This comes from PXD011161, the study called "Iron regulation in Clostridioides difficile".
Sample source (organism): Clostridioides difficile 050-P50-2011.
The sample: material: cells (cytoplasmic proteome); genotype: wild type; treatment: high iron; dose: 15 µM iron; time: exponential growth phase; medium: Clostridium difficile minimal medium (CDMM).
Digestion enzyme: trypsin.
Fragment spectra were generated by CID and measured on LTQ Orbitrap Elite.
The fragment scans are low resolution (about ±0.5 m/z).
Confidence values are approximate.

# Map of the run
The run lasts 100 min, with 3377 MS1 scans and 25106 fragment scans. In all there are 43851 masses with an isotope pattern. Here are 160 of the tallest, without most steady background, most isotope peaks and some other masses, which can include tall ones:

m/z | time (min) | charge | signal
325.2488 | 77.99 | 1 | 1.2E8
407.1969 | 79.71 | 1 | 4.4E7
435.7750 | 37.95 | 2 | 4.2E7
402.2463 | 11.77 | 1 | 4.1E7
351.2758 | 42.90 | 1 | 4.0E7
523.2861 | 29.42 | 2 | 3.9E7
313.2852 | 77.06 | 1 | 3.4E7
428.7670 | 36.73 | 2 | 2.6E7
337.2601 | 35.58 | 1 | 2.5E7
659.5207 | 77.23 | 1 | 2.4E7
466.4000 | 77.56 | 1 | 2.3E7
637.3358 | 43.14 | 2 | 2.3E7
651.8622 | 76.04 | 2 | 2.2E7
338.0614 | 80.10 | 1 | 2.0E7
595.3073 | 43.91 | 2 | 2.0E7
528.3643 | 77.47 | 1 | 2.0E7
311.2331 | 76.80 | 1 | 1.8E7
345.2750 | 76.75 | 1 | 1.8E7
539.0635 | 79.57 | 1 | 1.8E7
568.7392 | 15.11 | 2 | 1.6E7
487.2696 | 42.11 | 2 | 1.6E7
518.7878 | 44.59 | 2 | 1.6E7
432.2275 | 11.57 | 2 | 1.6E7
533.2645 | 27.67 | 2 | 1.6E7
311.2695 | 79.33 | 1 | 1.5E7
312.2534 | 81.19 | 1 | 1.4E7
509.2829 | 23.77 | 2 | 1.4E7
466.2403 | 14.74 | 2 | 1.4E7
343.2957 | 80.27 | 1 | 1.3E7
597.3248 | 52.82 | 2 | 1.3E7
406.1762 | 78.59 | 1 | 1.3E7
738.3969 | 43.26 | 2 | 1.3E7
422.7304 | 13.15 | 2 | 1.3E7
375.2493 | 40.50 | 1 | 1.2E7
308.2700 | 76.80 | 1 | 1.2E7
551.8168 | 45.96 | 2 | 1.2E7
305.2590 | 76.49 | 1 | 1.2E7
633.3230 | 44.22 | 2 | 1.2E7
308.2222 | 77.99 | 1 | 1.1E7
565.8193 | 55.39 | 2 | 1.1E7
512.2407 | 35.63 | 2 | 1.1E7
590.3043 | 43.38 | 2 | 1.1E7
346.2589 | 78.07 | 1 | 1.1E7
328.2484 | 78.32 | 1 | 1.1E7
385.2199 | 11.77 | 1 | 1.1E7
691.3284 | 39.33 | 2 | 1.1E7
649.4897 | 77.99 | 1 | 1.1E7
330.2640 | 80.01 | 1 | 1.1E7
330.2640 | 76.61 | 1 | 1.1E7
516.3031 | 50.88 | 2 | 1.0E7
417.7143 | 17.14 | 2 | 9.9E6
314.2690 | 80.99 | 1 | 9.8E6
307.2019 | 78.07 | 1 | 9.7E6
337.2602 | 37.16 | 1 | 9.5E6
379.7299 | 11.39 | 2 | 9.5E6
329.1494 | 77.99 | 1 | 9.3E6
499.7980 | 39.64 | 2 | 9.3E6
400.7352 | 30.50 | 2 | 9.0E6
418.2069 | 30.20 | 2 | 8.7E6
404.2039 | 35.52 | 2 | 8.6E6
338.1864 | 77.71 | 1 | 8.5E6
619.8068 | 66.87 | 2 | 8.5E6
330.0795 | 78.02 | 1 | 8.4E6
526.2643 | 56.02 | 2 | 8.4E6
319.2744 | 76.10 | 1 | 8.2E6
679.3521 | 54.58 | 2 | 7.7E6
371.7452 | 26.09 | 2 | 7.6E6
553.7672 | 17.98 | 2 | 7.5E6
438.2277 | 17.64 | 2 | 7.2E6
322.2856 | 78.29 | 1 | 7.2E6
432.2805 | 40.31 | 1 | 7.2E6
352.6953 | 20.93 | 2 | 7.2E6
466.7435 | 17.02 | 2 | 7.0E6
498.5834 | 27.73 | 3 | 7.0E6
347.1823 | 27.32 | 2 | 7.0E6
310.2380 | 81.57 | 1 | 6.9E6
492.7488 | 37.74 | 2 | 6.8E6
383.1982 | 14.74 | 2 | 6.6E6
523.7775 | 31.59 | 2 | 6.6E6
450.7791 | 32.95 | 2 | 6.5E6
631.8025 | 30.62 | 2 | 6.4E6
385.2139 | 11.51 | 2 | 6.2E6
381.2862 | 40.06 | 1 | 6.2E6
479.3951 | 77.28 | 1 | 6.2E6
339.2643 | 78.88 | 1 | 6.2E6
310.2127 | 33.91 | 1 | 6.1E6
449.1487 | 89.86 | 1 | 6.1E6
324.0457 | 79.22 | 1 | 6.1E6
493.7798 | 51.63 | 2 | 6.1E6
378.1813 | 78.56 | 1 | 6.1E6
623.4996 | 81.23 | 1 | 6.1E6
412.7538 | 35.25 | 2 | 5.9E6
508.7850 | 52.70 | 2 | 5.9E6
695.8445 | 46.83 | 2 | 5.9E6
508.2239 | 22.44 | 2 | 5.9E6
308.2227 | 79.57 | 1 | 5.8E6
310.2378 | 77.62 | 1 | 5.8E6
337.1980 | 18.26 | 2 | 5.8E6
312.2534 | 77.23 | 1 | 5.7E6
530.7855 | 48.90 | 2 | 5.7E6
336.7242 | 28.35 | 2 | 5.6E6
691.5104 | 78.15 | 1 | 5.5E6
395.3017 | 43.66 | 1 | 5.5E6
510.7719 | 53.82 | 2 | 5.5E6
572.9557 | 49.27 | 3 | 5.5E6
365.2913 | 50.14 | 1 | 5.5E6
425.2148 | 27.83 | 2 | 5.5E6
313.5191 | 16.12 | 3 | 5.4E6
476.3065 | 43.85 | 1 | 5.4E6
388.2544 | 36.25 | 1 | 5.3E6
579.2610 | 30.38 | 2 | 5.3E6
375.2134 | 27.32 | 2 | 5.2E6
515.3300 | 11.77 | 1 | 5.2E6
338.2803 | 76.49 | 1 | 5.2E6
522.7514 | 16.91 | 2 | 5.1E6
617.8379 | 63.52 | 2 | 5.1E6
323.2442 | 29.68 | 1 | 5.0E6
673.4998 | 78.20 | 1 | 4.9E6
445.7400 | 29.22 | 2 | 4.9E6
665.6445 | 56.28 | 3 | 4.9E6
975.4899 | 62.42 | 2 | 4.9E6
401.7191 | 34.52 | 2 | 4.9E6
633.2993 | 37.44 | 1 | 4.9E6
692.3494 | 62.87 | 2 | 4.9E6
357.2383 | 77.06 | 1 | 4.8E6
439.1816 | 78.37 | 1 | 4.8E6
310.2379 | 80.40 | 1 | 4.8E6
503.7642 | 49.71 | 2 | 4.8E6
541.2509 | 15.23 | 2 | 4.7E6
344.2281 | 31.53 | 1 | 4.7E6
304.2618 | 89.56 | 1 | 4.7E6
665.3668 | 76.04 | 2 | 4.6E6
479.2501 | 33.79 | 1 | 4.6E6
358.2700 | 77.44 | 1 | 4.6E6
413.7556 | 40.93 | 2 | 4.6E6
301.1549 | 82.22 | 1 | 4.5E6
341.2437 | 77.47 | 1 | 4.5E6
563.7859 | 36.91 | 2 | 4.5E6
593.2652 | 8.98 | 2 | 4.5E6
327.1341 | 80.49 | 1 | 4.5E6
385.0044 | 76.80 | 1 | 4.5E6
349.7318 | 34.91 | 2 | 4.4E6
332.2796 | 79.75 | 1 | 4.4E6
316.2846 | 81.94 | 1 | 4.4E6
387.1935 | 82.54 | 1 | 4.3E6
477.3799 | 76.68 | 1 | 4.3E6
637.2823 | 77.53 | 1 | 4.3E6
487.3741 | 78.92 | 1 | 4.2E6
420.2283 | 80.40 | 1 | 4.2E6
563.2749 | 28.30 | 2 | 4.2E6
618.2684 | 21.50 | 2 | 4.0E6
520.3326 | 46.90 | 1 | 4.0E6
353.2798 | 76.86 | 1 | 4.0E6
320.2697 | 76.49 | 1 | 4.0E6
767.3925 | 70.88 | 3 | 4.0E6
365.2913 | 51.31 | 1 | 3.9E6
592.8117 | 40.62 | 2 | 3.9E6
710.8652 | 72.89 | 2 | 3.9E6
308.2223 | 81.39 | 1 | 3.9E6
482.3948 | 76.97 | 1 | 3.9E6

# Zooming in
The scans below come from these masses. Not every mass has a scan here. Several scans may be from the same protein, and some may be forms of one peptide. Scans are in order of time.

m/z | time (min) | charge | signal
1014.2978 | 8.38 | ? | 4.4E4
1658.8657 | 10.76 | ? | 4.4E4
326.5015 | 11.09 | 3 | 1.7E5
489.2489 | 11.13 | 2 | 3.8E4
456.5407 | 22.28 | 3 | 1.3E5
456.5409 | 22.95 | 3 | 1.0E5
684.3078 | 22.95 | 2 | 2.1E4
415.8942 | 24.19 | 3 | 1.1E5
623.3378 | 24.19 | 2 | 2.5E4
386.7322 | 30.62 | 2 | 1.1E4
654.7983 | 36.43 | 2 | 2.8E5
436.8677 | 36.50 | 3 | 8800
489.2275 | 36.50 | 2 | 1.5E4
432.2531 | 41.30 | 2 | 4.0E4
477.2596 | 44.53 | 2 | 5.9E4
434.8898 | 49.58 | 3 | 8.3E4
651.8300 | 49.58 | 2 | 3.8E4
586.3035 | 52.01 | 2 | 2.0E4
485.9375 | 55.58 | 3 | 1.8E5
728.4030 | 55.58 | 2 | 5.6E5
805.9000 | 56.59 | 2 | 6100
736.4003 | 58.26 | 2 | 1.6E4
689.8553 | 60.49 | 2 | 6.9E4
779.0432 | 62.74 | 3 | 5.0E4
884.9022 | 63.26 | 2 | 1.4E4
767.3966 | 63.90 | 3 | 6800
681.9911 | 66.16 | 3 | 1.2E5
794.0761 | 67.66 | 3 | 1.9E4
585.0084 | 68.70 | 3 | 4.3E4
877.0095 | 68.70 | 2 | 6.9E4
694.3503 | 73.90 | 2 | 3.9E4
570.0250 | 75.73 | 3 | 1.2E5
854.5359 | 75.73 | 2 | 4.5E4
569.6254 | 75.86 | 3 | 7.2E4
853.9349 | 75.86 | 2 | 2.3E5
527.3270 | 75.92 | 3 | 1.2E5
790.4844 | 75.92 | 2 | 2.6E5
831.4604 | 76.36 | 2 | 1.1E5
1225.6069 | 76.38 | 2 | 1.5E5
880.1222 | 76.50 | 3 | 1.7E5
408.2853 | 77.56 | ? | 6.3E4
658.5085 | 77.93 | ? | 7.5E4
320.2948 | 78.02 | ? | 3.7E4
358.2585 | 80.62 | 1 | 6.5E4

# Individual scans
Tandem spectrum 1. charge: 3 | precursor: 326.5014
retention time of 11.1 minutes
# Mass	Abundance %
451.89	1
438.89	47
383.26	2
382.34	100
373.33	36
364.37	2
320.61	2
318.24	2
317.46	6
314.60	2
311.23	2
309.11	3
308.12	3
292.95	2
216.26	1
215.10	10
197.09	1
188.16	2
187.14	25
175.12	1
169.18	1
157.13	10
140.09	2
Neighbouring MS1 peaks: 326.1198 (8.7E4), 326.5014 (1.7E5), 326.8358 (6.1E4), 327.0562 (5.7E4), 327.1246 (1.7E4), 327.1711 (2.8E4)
Top hit: TLESEKDR (99%)
Protein: Ferrous iron transport protein B (feoB2, Q180B7)
Matched peaks: 317.46 y5++, 382.34 y6++, 438.89 y7++, 215.10 b2, 157.13 y1-H2O, 373.33 y6-H2O++, 187.14 a2

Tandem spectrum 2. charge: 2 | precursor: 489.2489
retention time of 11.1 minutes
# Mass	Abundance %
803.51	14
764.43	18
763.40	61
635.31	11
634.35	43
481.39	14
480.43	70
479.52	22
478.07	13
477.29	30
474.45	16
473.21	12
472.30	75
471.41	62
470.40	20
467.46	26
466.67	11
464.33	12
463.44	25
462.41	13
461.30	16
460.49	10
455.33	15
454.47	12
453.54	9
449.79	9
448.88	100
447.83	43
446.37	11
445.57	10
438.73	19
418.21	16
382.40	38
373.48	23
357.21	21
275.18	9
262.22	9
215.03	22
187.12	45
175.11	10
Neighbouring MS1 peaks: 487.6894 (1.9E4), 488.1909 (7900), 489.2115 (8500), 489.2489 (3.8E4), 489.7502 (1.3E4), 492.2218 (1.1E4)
Same neutral mass as scan 1, in a different charge state and at about the same time. The peaks in common include that scan's b2, y6++ and y7++.
Top hit: TLESEKDR (98%)
Protein: Ferrous iron transport protein B (feoB2, Q180B7)
Matched peaks: 175.11 y1, 418.21 y3, 634.35 y5, 763.40 y6, 382.40 y6++, 438.73 y7++, 215.03 b2, 803.51 b7, 187.12 a2, 480.43 precursor-H2O++, 635.31 y5 isotope, 764.43 y6 isotope

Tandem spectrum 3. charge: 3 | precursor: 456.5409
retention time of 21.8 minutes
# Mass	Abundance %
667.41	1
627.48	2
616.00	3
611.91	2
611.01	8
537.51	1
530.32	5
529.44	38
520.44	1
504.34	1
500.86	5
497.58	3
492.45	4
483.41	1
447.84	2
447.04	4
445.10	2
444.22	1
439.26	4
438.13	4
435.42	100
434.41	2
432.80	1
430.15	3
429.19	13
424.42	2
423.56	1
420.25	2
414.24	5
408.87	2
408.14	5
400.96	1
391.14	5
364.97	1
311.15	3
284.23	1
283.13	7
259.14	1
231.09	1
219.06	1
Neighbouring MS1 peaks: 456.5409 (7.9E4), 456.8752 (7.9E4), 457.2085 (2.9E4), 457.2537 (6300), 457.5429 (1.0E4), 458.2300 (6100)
Top hit: M[Oxidation]YGGQSSHIPM[Oxidation]K (99%)
Protein: Protein translocase subunit SecY (prlA, A0AAX3H4F5)
Matched peaks: 391.14 y3, 500.86 y9++, 529.44 y10++, 611.01 y11++, 311.15 b2, 283.13 a2

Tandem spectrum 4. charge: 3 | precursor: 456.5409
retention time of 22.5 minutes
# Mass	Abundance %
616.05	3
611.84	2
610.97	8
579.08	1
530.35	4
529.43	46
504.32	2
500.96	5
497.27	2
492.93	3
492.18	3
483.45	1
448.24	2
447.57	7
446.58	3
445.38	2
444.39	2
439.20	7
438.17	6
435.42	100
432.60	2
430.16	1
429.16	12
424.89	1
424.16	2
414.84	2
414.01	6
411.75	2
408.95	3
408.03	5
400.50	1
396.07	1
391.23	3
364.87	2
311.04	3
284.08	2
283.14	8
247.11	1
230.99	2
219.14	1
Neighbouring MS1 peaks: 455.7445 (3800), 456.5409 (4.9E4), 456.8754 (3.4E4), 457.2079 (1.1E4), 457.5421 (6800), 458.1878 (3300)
Same precursor as scan 3. Shared peaks include scan 3's b2, y3, y9++ and y10++.
Top hit: M[Oxidation]YGGQSSHIPM[Oxidation]K (99%)
Protein: Protein translocase subunit SecY (prlA, A0AAX3H4F5)
Matched peaks: 391.23 y3, 500.96 y9++, 529.43 y10++, 311.04 b2, 283.14 a2

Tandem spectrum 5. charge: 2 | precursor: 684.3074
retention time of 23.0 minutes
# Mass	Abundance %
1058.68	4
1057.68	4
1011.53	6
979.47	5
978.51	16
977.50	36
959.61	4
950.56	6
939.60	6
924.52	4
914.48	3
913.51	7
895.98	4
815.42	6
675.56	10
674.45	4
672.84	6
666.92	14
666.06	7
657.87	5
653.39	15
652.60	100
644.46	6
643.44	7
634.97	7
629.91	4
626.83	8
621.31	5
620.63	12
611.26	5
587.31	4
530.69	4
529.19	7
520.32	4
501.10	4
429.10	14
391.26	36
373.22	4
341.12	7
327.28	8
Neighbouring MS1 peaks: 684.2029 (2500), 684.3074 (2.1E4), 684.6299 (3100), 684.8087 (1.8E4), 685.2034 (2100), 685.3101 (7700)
Top hit: M[Oxidation]YGGQSSHIPM[Oxidation]K (90%)
Protein: Protein translocase subunit SecY (prlA, A0AAX3H4F5)
Matched peaks: 391.26 y3, 815.42 y7, 977.50 b9, 373.22 y3-H2O, 675.56 precursor-H2O++, 978.51 b9 isotope

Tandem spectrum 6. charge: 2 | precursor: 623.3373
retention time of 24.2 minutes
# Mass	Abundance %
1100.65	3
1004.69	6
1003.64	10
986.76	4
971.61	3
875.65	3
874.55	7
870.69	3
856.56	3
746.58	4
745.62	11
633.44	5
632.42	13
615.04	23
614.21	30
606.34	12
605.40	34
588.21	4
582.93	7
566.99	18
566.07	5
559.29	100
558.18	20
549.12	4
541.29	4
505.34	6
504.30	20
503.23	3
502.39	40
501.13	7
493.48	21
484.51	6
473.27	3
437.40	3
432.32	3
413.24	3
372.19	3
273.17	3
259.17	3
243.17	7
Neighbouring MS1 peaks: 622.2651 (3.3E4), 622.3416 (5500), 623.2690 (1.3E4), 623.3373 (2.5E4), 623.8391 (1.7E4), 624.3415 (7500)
Top hit: IEEEIKGATQK (99%)
Protein: Ferrous iron transport protein B (feoB2, Q180B7)
Matched peaks: 504.30 y5, 632.42 y6, 745.62 y7, 874.55 y8, 1003.64 y9, 502.39 y9++, 566.99 y10++, 243.17 b2, 372.19 b3, 501.13 b4, 971.61 b9, 856.56 y8-H2O, 493.48 y9-H2O++, 473.27 a4, 505.34 y5 isotope, 633.44 y6 isotope, 746.58 y7 isotope, 875.65 y8 isotope, 1004.69 y9 isotope

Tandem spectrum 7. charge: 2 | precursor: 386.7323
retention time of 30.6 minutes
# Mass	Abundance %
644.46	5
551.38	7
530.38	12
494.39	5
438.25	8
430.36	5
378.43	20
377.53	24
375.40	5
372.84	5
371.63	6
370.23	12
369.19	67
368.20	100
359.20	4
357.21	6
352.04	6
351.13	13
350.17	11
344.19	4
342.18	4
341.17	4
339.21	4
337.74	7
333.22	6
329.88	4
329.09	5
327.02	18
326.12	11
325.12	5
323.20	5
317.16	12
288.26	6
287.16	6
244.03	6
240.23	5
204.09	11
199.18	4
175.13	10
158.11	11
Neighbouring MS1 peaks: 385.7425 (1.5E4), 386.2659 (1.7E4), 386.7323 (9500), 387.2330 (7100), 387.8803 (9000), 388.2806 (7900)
Top hit: unassigned

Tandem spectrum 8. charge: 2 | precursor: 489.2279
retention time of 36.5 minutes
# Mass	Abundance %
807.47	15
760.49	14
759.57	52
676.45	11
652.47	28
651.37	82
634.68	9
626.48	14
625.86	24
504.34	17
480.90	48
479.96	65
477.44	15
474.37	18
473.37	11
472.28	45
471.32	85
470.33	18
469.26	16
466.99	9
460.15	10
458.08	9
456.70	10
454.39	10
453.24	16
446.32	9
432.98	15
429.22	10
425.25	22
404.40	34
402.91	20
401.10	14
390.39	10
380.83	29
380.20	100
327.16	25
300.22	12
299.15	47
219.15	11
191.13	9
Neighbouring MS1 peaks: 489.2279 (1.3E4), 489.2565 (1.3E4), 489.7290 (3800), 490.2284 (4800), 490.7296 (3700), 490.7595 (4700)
Top hit: YYFNTNR (90%)
Protein: Protein DltD (dltD, A0A9P3YS50)
Matched peaks: 390.39 y3, 504.34 y4, 651.37 y5, 327.16 b2, 474.37 b3, 299.15 a2, 446.32 a3, 479.96 precursor-H2O++, 652.47 y5 isotope

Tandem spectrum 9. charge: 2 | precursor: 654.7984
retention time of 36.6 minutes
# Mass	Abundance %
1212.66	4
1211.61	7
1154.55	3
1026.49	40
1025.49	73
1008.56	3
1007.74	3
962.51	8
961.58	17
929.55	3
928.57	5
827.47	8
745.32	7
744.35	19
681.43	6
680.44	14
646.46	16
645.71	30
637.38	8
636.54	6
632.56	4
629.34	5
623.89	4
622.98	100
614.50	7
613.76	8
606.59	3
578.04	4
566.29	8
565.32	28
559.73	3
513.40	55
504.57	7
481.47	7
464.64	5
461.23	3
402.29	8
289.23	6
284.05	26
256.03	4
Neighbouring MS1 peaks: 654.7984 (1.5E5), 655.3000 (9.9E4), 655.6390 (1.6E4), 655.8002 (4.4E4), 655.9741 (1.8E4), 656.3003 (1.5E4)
Top hit: PGEPTM[Oxidation]DYLNR (99%)
Protein: Protein translocase subunit SecY (prlA, A0AAX3H4F5)
Matched peaks: 289.23 y2, 402.29 y3, 565.32 y4, 680.44 y5, 827.47 y6, 928.57 y7, 1025.49 y8, 513.40 y8++, 1154.55 y9, 578.04 y9++, 1211.61 y10, 284.05 b3, 629.34 b6, 744.35 b7, 1008.56 y8-NH3, 645.71 precursor-H2O++, 566.29 y4 isotope, 681.43 y5 isotope, 745.32 b7 isotope, 929.55 y7 isotope, 1026.49 y8 isotope, 1212.66 y10 isotope

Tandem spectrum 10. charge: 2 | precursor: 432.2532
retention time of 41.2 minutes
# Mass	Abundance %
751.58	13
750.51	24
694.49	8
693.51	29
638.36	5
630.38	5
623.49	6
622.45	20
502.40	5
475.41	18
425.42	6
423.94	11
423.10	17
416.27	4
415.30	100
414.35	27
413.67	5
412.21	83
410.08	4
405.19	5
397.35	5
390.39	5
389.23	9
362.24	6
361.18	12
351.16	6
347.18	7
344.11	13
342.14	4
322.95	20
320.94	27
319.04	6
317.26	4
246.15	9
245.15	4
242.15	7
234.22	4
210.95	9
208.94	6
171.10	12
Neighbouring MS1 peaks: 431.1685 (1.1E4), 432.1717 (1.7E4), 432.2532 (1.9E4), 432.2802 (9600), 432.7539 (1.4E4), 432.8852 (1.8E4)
Top hit: LGAFLQSK (99%)
Protein: Membrane protein (SAMEA1710456_00176, A0AAX3GV76)
Matched peaks: 234.22 y2, 362.24 y3, 475.41 y4, 622.45 y5, 693.51 y6, 750.51 y7, 171.10 b2, 242.15 b3, 389.23 b4, 502.40 b5, 630.38 b6, 623.49 y5 isotope, 694.49 y6 isotope, 751.58 y7 isotope

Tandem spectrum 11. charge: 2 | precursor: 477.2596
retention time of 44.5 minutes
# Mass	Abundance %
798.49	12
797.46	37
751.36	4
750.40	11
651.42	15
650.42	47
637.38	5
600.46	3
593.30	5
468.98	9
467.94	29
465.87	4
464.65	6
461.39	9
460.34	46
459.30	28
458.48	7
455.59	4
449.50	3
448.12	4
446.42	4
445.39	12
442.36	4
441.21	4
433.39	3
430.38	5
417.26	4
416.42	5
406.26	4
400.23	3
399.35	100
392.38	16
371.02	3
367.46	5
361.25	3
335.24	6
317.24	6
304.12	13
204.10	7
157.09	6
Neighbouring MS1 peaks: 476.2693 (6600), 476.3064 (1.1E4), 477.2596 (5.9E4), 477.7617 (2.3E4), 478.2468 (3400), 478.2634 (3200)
Top hit: GVM[Oxidation]GYLLGK (99%)
Protein: Membrane protein (SAMEA1710456_00913, A0AAX3GX56)
Matched peaks: 204.10 y2, 317.24 y3, 430.38 y4, 593.30 y5, 650.42 y6, 797.46 y7, 399.35 y7++, 157.09 b2, 304.12 b3, 361.25 b4, 637.38 b6, 750.40 b7, 651.42 y6 isotope, 751.36 b7 isotope, 798.49 y7 isotope

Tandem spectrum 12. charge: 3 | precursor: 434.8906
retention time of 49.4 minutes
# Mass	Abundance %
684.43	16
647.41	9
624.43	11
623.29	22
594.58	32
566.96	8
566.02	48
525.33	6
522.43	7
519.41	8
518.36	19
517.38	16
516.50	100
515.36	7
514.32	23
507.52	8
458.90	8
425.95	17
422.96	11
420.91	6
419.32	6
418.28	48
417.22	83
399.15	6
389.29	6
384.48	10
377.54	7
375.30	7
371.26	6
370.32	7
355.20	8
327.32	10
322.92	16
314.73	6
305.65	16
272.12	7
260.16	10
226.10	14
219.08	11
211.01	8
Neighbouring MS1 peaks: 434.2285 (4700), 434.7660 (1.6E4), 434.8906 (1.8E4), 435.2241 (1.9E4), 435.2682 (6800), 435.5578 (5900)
Top hit: N[Deamidated]GVDRIEEEIK (95%)
Protein: Ferrous iron transport protein B (feoB2, Q180B7)
Matched peaks: 260.16 y2, 389.29 y3, 518.36 y4, 647.41 y5, 458.90 y7++, 516.50 y8++, 566.02 y9++, 594.58 y10++, 522.43 b9++, 507.52 y8-H2O++, 525.33 b5-H2O, 384.48 b7-H2O++, 519.41 y4 isotope

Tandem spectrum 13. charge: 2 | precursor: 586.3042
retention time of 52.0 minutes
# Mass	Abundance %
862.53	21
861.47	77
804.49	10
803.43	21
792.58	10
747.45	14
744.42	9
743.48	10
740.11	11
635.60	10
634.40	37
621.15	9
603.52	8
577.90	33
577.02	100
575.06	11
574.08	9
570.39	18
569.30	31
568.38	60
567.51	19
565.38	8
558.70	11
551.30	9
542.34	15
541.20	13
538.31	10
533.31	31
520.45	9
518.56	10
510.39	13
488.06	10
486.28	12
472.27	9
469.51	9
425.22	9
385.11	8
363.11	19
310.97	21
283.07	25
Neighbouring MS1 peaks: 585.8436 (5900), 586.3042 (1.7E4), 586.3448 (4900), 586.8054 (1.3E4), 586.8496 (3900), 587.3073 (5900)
Top hit: FYNLTGISEK (99%)
Protein: Protein DltD (dltD, A0A9P3YS50)
Matched peaks: 363.11 y3, 533.31 y5, 634.40 y6, 747.45 y7, 861.47 y8, 425.22 b3, 538.31 b4, 283.07 a2, 577.02 precursor-H2O++, 862.53 y8 isotope

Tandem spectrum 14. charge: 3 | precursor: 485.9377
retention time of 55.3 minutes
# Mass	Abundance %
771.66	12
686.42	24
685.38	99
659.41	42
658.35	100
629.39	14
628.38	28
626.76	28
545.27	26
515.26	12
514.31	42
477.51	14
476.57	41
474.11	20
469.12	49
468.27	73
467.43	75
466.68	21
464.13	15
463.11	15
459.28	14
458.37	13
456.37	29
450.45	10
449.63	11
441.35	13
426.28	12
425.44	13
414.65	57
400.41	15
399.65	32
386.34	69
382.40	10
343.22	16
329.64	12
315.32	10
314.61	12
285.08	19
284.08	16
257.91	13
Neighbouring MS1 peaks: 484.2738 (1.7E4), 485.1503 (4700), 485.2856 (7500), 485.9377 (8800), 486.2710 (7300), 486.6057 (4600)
Top hit: M[Oxidation]INVALLGNPNVGK (90%)
Protein: Ferrous iron transport protein B (feoB2, Q180B7)
Matched peaks: 514.31 y5, 628.38 y6, 685.38 y7, 343.22 y7++, 399.65 y8++, 456.37 y9++, 545.27 b5, 658.35 b6, 386.34 b7++, 414.65 b8++, 626.76 b12++, 515.26 y5 isotope, 629.39 y6 isotope, 659.41 b6 isotope, 686.42 y7 isotope

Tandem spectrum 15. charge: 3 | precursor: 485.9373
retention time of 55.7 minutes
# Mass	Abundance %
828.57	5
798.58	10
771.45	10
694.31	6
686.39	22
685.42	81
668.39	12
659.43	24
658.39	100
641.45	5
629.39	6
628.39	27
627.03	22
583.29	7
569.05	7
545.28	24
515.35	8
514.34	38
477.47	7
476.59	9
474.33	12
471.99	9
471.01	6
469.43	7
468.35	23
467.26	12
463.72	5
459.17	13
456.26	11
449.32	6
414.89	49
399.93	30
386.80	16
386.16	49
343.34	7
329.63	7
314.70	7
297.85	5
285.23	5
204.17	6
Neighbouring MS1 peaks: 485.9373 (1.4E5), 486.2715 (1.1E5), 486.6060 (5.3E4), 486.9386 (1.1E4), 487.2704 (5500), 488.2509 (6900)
Same precursor as scan 14 and at about the same time. The peaks in common include that scan's b7++, b8++, b12++, y5, y6, y7, y7++ and y8++.
Top hit: M[Oxidation]INVALLGNPNVGK (99%)
Protein: Ferrous iron transport protein B (feoB2, Q180B7)
Matched peaks: 204.17 y2, 514.34 y5, 628.39 y6, 314.70 y6++, 685.42 y7, 343.34 y7++, 798.58 y8, 399.93 y8++, 474.33 b4, 545.28 b5, 658.39 b6, 771.45 b7, 386.16 b7++, 828.57 b8, 414.89 b8++, 471.99 b9++, 627.03 b12++, 285.23 y3-H2O, 668.39 y7-NH3, 641.45 b6-NH3, 456.26 y9++ or b4-H2O, 515.35 y5 isotope, 629.39 y6 isotope, 659.43 b6 isotope, 686.39 y7 isotope

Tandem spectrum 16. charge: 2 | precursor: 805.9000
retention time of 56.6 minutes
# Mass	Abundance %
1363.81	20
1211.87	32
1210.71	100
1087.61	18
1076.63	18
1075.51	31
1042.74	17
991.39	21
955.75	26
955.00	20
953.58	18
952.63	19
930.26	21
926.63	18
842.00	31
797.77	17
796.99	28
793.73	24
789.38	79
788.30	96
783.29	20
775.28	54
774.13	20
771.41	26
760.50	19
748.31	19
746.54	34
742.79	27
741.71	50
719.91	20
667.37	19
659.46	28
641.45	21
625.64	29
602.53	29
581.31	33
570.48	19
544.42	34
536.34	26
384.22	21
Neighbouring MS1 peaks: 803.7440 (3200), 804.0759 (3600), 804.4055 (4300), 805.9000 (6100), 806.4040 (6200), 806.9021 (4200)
Top hit: DIM[Oxidation]ILGSSELSNSTK (90%)
Protein: Protein DltD (dltD, A0A9P3YS50)
Matched peaks: 536.34 y5, 952.63 y9, 602.53 b5, 659.46 b6, 746.54 b7, 1075.51 b10, 1363.81 b13, 760.50 y7-H2O, 641.45 b6-H2O, 796.99 precursor-H2O++, 1076.63 b10 isotope

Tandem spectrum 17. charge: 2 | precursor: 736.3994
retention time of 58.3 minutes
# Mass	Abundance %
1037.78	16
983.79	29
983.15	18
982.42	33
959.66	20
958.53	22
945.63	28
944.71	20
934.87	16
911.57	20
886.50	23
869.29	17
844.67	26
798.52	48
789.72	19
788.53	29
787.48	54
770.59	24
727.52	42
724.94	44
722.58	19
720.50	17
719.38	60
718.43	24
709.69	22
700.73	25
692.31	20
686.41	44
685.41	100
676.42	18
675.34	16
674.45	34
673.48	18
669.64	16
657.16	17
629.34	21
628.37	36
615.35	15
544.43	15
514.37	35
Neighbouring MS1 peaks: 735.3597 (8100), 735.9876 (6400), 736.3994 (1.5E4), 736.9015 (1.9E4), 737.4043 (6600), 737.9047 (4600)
Top hit: M[Dioxidation]INVALLGNPNVGK (35%)
Protein: Ferrous iron transport protein B (feoB2, Q180B7), if the peptide is right
Matched peaks: 514.37 y5, 628.37 y6, 685.41 y7, 798.52 y8, 911.57 y9, 982.42 y10, 674.45 b6, 787.48 b7, 958.53 b9, 727.52 precursor-H2O++, 675.34 b6 isotope, 686.41 y7 isotope, 788.53 b7 isotope

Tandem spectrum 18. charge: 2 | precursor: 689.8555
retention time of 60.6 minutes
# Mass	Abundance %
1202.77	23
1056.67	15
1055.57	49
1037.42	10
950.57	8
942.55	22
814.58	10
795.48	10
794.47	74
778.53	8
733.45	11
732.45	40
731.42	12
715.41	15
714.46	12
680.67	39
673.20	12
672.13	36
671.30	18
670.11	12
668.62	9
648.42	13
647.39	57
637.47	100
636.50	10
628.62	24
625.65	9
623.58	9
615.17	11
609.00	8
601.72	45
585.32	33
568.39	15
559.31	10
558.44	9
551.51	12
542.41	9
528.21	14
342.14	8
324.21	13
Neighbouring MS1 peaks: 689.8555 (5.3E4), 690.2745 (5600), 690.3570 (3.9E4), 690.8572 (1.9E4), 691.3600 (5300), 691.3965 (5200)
Top hit: VNQSGVM[Oxidation]PIIFAS (99%)
Protein: Protein translocase subunit SecY (prlA, A0AAX3H4F5)
Matched peaks: 647.39 y6, 794.47 y7, 950.57 y9, 342.14 b3, 585.32 b6, 732.45 b7, 942.55 b9, 1055.57 b10, 1202.77 b11, 568.39 b6-NH3, 714.46 b7-H2O, 715.41 b7-NH3, 324.21 y3 or b3-H2O, 680.67 precursor-H2O++, 648.42 y6 isotope, 733.45 b7 isotope, 795.48 y7 isotope, 1056.67 b10 isotope

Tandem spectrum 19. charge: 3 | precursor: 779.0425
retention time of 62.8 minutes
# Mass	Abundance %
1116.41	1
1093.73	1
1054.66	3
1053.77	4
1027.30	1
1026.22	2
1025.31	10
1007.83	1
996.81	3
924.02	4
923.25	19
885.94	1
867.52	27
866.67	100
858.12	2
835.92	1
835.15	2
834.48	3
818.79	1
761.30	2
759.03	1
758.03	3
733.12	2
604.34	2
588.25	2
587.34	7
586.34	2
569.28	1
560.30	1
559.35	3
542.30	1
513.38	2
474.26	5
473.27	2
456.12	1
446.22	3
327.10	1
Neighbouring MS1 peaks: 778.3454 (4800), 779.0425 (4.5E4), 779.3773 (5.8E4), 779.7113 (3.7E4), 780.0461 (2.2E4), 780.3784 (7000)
Top hit: NN[Deamidated]GGFIPGIRPGEPTM[Oxidation]DYLNR (80%) / N[Deamidated]NGGFIPGIRPGEPTM[Oxidation]DYLNR (5%)
Protein: Protein translocase subunit SecY (prlA, A0AAX3H4F5)
Matched peaks for the leading candidate: 1025.31 y8, 733.12 y12++, 866.67 y15++, 923.25 y16++, 1053.77 y19++, 604.34 b6, 758.03 b8, 759.03 b8 isotope, 1026.22 y8 isotope

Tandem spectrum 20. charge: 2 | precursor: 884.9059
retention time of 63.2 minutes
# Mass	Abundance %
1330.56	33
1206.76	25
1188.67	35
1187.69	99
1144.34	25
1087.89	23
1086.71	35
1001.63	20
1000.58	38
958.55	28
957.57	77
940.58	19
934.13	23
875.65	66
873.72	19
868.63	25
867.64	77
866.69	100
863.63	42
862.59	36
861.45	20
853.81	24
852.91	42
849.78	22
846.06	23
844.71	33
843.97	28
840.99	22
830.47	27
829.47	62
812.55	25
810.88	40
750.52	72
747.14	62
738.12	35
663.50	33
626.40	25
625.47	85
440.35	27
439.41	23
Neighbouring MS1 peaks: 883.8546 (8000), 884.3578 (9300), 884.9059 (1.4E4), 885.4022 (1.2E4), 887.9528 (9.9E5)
Top hit: YLSM[Oxidation]ATEQGFWTYR (99%)
Protein: Protein translocase subunit SecY (prlA, A0AAX3H4F5)
Matched peaks: 439.41 y3, 625.47 y4, 829.47 y6, 957.57 y7, 1086.71 y8, 1187.69 y9, 747.14 y12++, 812.55 b7, 1330.56 b11, 940.58 b8 or y7-NH3, 875.65 precursor-H2O++, 626.40 y4 isotope, 830.47 y6 isotope, 958.55 y7 isotope, 1087.89 y8 isotope, 1188.67 y9 isotope

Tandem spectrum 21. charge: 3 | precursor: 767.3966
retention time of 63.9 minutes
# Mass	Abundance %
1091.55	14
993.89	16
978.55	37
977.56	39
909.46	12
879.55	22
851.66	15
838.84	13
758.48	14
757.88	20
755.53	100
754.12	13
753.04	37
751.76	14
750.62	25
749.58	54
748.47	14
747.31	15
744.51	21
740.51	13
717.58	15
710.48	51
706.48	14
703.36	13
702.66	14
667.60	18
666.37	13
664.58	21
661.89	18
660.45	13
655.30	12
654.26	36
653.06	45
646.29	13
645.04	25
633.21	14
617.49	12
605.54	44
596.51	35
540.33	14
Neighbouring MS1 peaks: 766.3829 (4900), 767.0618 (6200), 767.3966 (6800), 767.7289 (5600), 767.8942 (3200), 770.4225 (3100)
Top hit: unassigned

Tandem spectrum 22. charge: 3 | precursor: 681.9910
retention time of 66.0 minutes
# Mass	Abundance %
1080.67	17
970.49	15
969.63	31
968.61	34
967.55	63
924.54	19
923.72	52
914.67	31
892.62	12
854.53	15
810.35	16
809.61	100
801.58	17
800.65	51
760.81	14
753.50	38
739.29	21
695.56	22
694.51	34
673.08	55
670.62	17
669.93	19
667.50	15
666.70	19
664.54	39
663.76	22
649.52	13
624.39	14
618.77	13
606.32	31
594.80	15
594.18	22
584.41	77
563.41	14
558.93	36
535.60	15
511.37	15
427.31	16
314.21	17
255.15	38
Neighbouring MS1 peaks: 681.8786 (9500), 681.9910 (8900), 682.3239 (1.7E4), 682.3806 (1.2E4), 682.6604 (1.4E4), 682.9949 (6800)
Top hit: VVDLPGIYAM[Oxidation]DTFSNEEK (99%)
Protein: Ferrous iron transport protein B (feoB2, Q180B7)
Matched peaks: 606.32 y5, 753.50 y6, 854.53 y7, 558.93 y9++, 594.18 y10++, 760.81 y13++, 809.61 y14++, 923.72 y16++, 314.21 b3, 427.31 b4, 694.51 b7, 563.41 b6-H2O

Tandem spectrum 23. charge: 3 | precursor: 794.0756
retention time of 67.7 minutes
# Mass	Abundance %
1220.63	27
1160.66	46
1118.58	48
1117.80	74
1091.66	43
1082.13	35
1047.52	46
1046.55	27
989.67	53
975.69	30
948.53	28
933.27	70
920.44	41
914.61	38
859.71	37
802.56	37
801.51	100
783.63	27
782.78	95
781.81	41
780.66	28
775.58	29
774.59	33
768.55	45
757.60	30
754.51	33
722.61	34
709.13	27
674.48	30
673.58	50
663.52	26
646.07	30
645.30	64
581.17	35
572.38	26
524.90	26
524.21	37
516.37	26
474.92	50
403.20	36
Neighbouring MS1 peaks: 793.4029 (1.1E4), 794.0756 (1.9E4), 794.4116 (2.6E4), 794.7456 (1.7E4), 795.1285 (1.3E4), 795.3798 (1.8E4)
Top hit: not identified

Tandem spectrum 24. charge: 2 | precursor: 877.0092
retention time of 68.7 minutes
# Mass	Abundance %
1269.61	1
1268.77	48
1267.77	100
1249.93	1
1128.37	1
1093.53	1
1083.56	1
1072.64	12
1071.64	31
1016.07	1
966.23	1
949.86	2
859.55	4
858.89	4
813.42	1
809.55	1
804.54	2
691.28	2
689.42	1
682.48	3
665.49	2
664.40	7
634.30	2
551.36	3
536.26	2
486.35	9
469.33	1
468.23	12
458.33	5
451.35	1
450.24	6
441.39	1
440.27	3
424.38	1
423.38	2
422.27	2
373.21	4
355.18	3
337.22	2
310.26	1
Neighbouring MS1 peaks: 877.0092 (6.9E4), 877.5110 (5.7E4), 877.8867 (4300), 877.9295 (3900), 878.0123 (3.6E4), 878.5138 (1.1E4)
Top hit: IGTTIPVPGIDTSIIQK (90%)
Protein: Protein translocase subunit SecY (prlA, A0AAX3H4F5)
Matched peaks: 804.54 y7, 1071.64 y10, 536.26 y10++, 1267.77 y12, 634.30 y12++, 373.21 b4, 486.35 b5, 682.48 b7, 450.24 y8-H2O++, 355.18 b4-H2O, 468.23 b5-H2O, 664.40 b7-H2O, 458.33 a5, 469.33 b5-H2O isotope, 1072.64 y10 isotope, 1268.77 y12 isotope

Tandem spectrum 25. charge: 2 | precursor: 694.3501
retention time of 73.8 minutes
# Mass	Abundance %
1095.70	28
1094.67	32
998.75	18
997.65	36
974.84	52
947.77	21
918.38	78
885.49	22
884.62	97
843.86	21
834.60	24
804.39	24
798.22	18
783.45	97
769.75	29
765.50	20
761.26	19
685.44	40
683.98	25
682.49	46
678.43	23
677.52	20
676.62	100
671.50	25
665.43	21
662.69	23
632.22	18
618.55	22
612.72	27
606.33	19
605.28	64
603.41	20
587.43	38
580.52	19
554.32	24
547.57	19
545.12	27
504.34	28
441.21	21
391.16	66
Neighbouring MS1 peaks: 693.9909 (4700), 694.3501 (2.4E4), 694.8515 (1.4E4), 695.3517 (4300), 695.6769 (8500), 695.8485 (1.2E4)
Top hit: NLYLTTQLM[Oxidation]QF (99%)
Protein: Ferrous iron transport protein B (feoB2, Q180B7)
Matched peaks: 441.21 y3, 554.32 y4, 682.49 y5, 783.45 y6, 884.62 y7, 997.65 y8, 391.16 b3, 504.34 b4, 605.28 b5, 834.60 b7, 947.77 b8, 1094.67 b9, 665.43 y5-NH3, 765.50 y6-H2O, 587.43 b5-H2O, 685.44 precursor-H2O++, 606.33 b5 isotope, 885.49 y7 isotope, 998.75 y8 isotope, 1095.70 b9 isotope

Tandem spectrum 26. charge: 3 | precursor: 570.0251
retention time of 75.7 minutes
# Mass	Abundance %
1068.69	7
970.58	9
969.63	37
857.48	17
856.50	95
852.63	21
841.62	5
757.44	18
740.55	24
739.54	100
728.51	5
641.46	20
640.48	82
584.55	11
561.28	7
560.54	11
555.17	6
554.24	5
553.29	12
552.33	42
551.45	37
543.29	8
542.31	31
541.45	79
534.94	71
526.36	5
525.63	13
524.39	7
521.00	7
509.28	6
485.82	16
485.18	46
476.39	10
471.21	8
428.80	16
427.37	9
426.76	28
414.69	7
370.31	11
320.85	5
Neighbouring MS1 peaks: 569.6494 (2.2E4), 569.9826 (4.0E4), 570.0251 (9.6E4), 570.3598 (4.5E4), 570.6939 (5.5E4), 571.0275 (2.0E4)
Top hit: KLSEELGVIVVPIIAK (90%)
Protein: Ferrous iron transport protein B (feoB2, Q180B7)
Matched peaks: 541.45 y5, 640.48 y6, 320.85 y6++, 739.54 y7, 852.63 y8, 426.76 y8++, 561.28 y11++, 757.44 b7, 856.50 b8, 428.80 b8++, 969.63 b9, 485.18 b9++, 1068.69 b10, 534.94 b10++, 584.55 b11++, 524.39 y5-NH3, 370.31 y7++ or b7-H2O++, 476.39 y9++ or b9-H2O++, 542.31 y5 isotope, 641.46 y6 isotope, 740.55 y7 isotope, 857.48 b8 isotope, 970.58 b9 isotope

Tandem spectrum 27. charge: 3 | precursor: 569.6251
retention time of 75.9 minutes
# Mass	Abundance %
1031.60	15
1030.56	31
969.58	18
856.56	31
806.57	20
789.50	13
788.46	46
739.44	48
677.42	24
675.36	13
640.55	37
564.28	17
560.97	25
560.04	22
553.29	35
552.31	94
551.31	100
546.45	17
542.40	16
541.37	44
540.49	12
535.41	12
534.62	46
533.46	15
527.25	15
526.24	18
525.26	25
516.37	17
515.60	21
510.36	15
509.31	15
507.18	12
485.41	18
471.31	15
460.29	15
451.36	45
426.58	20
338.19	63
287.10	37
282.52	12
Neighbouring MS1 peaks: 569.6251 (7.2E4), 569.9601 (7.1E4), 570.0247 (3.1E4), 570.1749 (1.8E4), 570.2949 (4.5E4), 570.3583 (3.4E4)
Top hit: TEAEPFILELPEYR (90%)
Protein: Ferrous iron transport protein B (feoB2, Q180B7)
Matched peaks: 338.19 y2, 564.28 y4, 677.42 y5, 806.57 y6, 460.29 y7++, 675.36 b6, 788.46 b7, 451.36 b8++, 1030.56 b9, 789.50 b7 isotope, 1031.60 b9 isotope

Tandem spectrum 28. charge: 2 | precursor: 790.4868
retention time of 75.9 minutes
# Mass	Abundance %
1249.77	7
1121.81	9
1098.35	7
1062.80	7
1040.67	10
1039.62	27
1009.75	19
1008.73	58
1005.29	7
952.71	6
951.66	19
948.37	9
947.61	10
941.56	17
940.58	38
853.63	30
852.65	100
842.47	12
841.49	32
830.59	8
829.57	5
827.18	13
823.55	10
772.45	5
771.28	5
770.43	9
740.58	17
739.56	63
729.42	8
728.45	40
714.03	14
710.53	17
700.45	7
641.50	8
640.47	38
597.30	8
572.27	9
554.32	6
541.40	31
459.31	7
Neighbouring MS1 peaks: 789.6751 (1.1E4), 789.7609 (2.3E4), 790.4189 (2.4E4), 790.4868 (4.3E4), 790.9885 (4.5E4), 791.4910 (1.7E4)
Relative to scan 26, the neutral mass is about 128.09 Da lighter. Shared peaks include scan 26's y5, y6, y7 and y8. Shifted by that mass: that scan's b8 to 728.45 (b7 here), b9 to 841.49 (b8 here), b10 to 940.58 (b9 here).
Top hit: LSEELGVIVVPIIAK (99%)
Protein: Ferrous iron transport protein B (feoB2, Q180B7)
Matched peaks: 541.40 y5, 640.47 y6, 739.56 y7, 852.65 y8, 951.66 y9, 1008.73 y10, 1121.81 y11, 459.31 b4, 572.27 b5, 728.45 b7, 841.49 b8, 940.58 b9, 1039.62 b10, 1249.77 b12, 554.32 b5-H2O, 823.55 b8-H2O, 700.45 a7, 641.50 y6 isotope, 729.42 b7 isotope, 740.58 y7 isotope, 842.47 b8 isotope, 853.63 y8 isotope, 941.56 b9 isotope, 952.71 y9 isotope, 1009.75 y10 isotope, 1040.67 b10 isotope

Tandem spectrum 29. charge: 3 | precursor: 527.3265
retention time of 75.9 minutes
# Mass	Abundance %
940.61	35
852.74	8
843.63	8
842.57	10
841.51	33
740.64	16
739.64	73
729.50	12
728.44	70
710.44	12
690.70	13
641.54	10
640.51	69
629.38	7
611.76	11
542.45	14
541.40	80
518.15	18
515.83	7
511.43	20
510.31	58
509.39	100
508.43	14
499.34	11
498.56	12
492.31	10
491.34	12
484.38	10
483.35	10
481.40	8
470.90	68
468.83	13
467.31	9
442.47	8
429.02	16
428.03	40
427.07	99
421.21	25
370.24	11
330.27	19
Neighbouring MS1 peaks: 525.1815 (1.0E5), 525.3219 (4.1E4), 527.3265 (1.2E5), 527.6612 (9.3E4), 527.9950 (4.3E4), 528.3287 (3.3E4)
The same neutral mass as scan 28, at another charge and at about the same time. The peaks in common include that scan's b7, b8, b9, y5, y6, y7 and y8.
Top hit: LSEELGVIVVPIIAK (99%)
Protein: Ferrous iron transport protein B (feoB2, Q180B7)
Matched peaks: 541.40 y5, 640.51 y6, 739.64 y7, 370.24 y7++, 852.74 y8, 427.07 y8++, 690.70 y13++, 330.27 b3, 629.38 b6, 728.44 b7, 841.51 b8, 421.21 b8++, 940.61 b9, 470.90 b9++, 710.44 b7-H2O, 542.45 y5 isotope, 641.54 y6 isotope, 729.50 b7 isotope, 740.64 y7 isotope, 842.57 b8 isotope

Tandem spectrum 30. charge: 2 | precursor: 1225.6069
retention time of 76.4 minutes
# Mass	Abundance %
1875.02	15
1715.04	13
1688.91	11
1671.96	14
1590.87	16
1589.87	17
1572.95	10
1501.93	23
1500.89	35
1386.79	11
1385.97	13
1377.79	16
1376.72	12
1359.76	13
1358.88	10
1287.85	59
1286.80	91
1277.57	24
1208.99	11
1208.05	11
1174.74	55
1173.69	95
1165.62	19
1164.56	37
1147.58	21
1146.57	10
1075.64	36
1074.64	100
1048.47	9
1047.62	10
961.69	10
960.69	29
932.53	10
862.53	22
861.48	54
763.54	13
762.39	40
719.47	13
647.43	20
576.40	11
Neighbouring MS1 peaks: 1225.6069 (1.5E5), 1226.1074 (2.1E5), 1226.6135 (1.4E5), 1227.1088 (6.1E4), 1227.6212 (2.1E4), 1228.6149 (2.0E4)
Top hit: SYLENEDVDVIVNVVDASNLSR (99%)
Protein: Ferrous iron transport protein B (feoB2, Q180B7)
Matched peaks: 576.40 y5, 647.43 y6, 762.39 y7, 861.48 y8, 960.69 y9, 1074.64 y10, 1173.69 y11, 1286.80 y12, 1385.97 y13, 1500.89 y14, 1715.04 y16, 1164.56 b10, 1277.57 b11, 1376.72 b12, 1589.87 b14, 1688.91 b15, 1875.02 b17, 719.47 b6-NH3, 932.53 b8-H2O, 1047.62 b9-H2O, 1146.57 b10-H2O, 1147.58 b10-NH3, 1359.76 b12-NH3, 1671.96 b15-NH3, 763.54 y7 isotope, 862.53 y8 isotope, 961.69 y9 isotope, 1075.64 y10 isotope, 1165.62 b10 isotope, 1174.74 y11 isotope, 1287.85 y12 isotope, 1386.79 y13 isotope, 1501.93 y14 isotope, 1590.87 b14 isotope

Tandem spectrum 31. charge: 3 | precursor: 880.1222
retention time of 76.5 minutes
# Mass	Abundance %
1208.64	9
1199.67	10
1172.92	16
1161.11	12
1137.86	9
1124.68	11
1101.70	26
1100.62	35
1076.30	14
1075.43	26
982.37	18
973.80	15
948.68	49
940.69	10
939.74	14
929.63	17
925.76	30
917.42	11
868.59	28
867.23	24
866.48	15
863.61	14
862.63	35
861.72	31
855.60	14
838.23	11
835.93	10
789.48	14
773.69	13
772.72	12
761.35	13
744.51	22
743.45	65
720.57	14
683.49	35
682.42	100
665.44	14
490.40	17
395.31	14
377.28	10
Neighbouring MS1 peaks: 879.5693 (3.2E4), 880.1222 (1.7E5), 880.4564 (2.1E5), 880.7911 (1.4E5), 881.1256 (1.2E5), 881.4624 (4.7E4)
Top hit: TTVFNLLTGSNQYVGNWPGVTIEK (90%)
Protein: Ferrous iron transport protein B (feoB2, Q180B7)
Matched peaks: 490.40 y4, 743.45 y7, 929.63 y8, 1100.62 y10, 1199.67 y11, 925.76 y17++, 982.37 y18++, 789.48 b7, 720.57 b13++, 855.60 b16++, 948.68 b17++, 1075.43 b20++, 939.74 b17-H2O++, 744.51 y7 isotope, 1101.70 y10 isotope

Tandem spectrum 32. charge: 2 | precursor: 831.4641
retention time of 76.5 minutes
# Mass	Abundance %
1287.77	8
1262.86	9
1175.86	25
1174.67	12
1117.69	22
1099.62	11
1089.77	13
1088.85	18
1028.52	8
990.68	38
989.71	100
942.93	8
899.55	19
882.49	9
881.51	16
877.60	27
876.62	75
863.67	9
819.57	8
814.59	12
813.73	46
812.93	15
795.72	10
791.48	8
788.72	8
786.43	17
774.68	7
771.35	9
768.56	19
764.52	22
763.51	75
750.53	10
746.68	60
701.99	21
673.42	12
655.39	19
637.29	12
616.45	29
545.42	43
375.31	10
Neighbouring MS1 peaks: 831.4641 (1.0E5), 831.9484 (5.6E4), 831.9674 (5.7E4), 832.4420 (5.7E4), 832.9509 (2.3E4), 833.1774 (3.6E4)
Top hit: GIGN[Deamidated]GSSVIIFAGIISR (95%)
Protein: Protein translocase subunit SecY (prlA, A0AAX3H4F5)
Matched peaks: 375.31 y3, 545.42 y5, 616.45 y6, 763.51 y7, 876.62 y8, 989.71 y9, 1088.85 y10, 1175.86 y11, 1262.86 y12, 746.68 y15++, 673.42 b8, 786.43 b9, 899.55 b10, 1117.69 b12, 1174.67 b13, 1287.77 b14, 655.39 b8-H2O, 768.56 b9-H2O, 881.51 b10-H2O, 1028.52 b11-H2O, 1099.62 b12-H2O, 764.52 y7 isotope, 877.60 y8 isotope, 990.68 y9 isotope, 1089.77 y10 isotope

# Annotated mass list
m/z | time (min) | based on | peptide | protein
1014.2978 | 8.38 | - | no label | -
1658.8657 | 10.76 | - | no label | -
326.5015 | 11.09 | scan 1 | TLESEKDR | feoB2
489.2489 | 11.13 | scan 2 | TLESEKDR | feoB2
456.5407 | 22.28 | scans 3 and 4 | M[Oxidation]YGGQSSHIPM[Oxidation]K | prlA
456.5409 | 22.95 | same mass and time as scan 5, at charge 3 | M[Oxidation]YGGQSSHIPM[Oxidation]K | prlA
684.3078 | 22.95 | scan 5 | M[Oxidation]YGGQSSHIPM[Oxidation]K | prlA
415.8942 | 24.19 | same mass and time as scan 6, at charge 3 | IEEEIKGATQK | feoB2
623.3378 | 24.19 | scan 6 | IEEEIKGATQK | feoB2
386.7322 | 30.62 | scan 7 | no label | -
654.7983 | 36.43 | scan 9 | PGEPTM[Oxidation]DYLNR | prlA
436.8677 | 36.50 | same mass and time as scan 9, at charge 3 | PGEPTM[Oxidation]DYLNR | prlA
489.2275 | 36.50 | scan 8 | YYFNTNR | dltD
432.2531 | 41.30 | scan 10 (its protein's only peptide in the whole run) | LGAFLQSK | Membrane protein (A0AAX3GV76) (rests on one peptide)
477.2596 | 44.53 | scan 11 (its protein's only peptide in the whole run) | GVM[Oxidation]GYLLGK | Membrane protein (A0AAX3GX56) (rests on one peptide)
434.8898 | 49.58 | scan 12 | N[Deamidated]GVDRIEEEIK | feoB2
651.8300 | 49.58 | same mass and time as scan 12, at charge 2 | N[Deamidated]GVDRIEEEIK | feoB2
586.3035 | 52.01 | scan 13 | FYNLTGISEK | dltD
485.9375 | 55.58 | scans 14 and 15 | M[Oxidation]INVALLGNPNVGK | feoB2
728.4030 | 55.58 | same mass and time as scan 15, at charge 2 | M[Oxidation]INVALLGNPNVGK | feoB2
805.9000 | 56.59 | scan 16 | DIM[Oxidation]ILGSSELSNSTK | dltD
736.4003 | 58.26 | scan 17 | M[Dioxidation]INVALLGNPNVGK (only a guess) | feoB2, if the peptide is right
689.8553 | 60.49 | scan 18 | VNQSGVM[Oxidation]PIIFAS | prlA
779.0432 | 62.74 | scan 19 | NN[Deamidated]GGFIPGIRPGEPTM[Oxidation]DYLNR (site uncertain) | prlA
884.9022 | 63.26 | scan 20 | YLSM[Oxidation]ATEQGFWTYR | prlA
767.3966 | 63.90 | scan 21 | no label | -
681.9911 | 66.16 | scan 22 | VVDLPGIYAM[Oxidation]DTFSNEEK | feoB2
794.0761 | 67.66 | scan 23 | no label | -
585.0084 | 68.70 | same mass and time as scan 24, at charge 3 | IGTTIPVPGIDTSIIQK | prlA
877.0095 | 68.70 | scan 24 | IGTTIPVPGIDTSIIQK | prlA
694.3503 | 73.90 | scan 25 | NLYLTTQLM[Oxidation]QF | feoB2
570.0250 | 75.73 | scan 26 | KLSEELGVIVVPIIAK | feoB2
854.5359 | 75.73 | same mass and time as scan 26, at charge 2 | KLSEELGVIVVPIIAK | feoB2
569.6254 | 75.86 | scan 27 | TEAEPFILELPEYR | feoB2
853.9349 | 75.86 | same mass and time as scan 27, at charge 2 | TEAEPFILELPEYR | feoB2
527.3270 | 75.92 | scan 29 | LSEELGVIVVPIIAK | feoB2
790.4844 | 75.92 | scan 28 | LSEELGVIVVPIIAK | feoB2
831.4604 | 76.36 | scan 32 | GIGN[Deamidated]GSSVIIFAGIISR | prlA
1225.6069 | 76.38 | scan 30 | SYLENEDVDVIVNVVDASNLSR | feoB2
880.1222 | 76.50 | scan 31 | TTVFNLLTGSNQYVGNWPGVTIEK | feoB2
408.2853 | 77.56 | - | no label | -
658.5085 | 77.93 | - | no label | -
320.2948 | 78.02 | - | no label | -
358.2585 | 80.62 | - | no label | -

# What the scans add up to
- Scans 1, 2, 6, 12, 14, 15, 22, 25, 26, 27, 28, 29, 30 and 31: 11 peptides of Ferrous iron transport protein B (feoB2, Q180B7). These scans cover residues 1-38, 49-66, 70-102, 127-142, 145-160, 338-345 and 405-418 of its 648 residues. Scan 17 may belong here too.
- Scans 3, 4, 5, 9, 18, 19, 20, 24 and 32: 7 peptides of Protein translocase subunit SecY (prlA, A0AAX3H4F5). These scans cover residues 30-46, 170-186, 245-269, 293-306 and 336-356 of its 422 residues.
- Scans 8, 13 and 16: 3 peptides of Protein DltD (dltD, A0A9P3YS50). These scans cover residues 65-79, 84-90 and 329-338 of its 396 residues.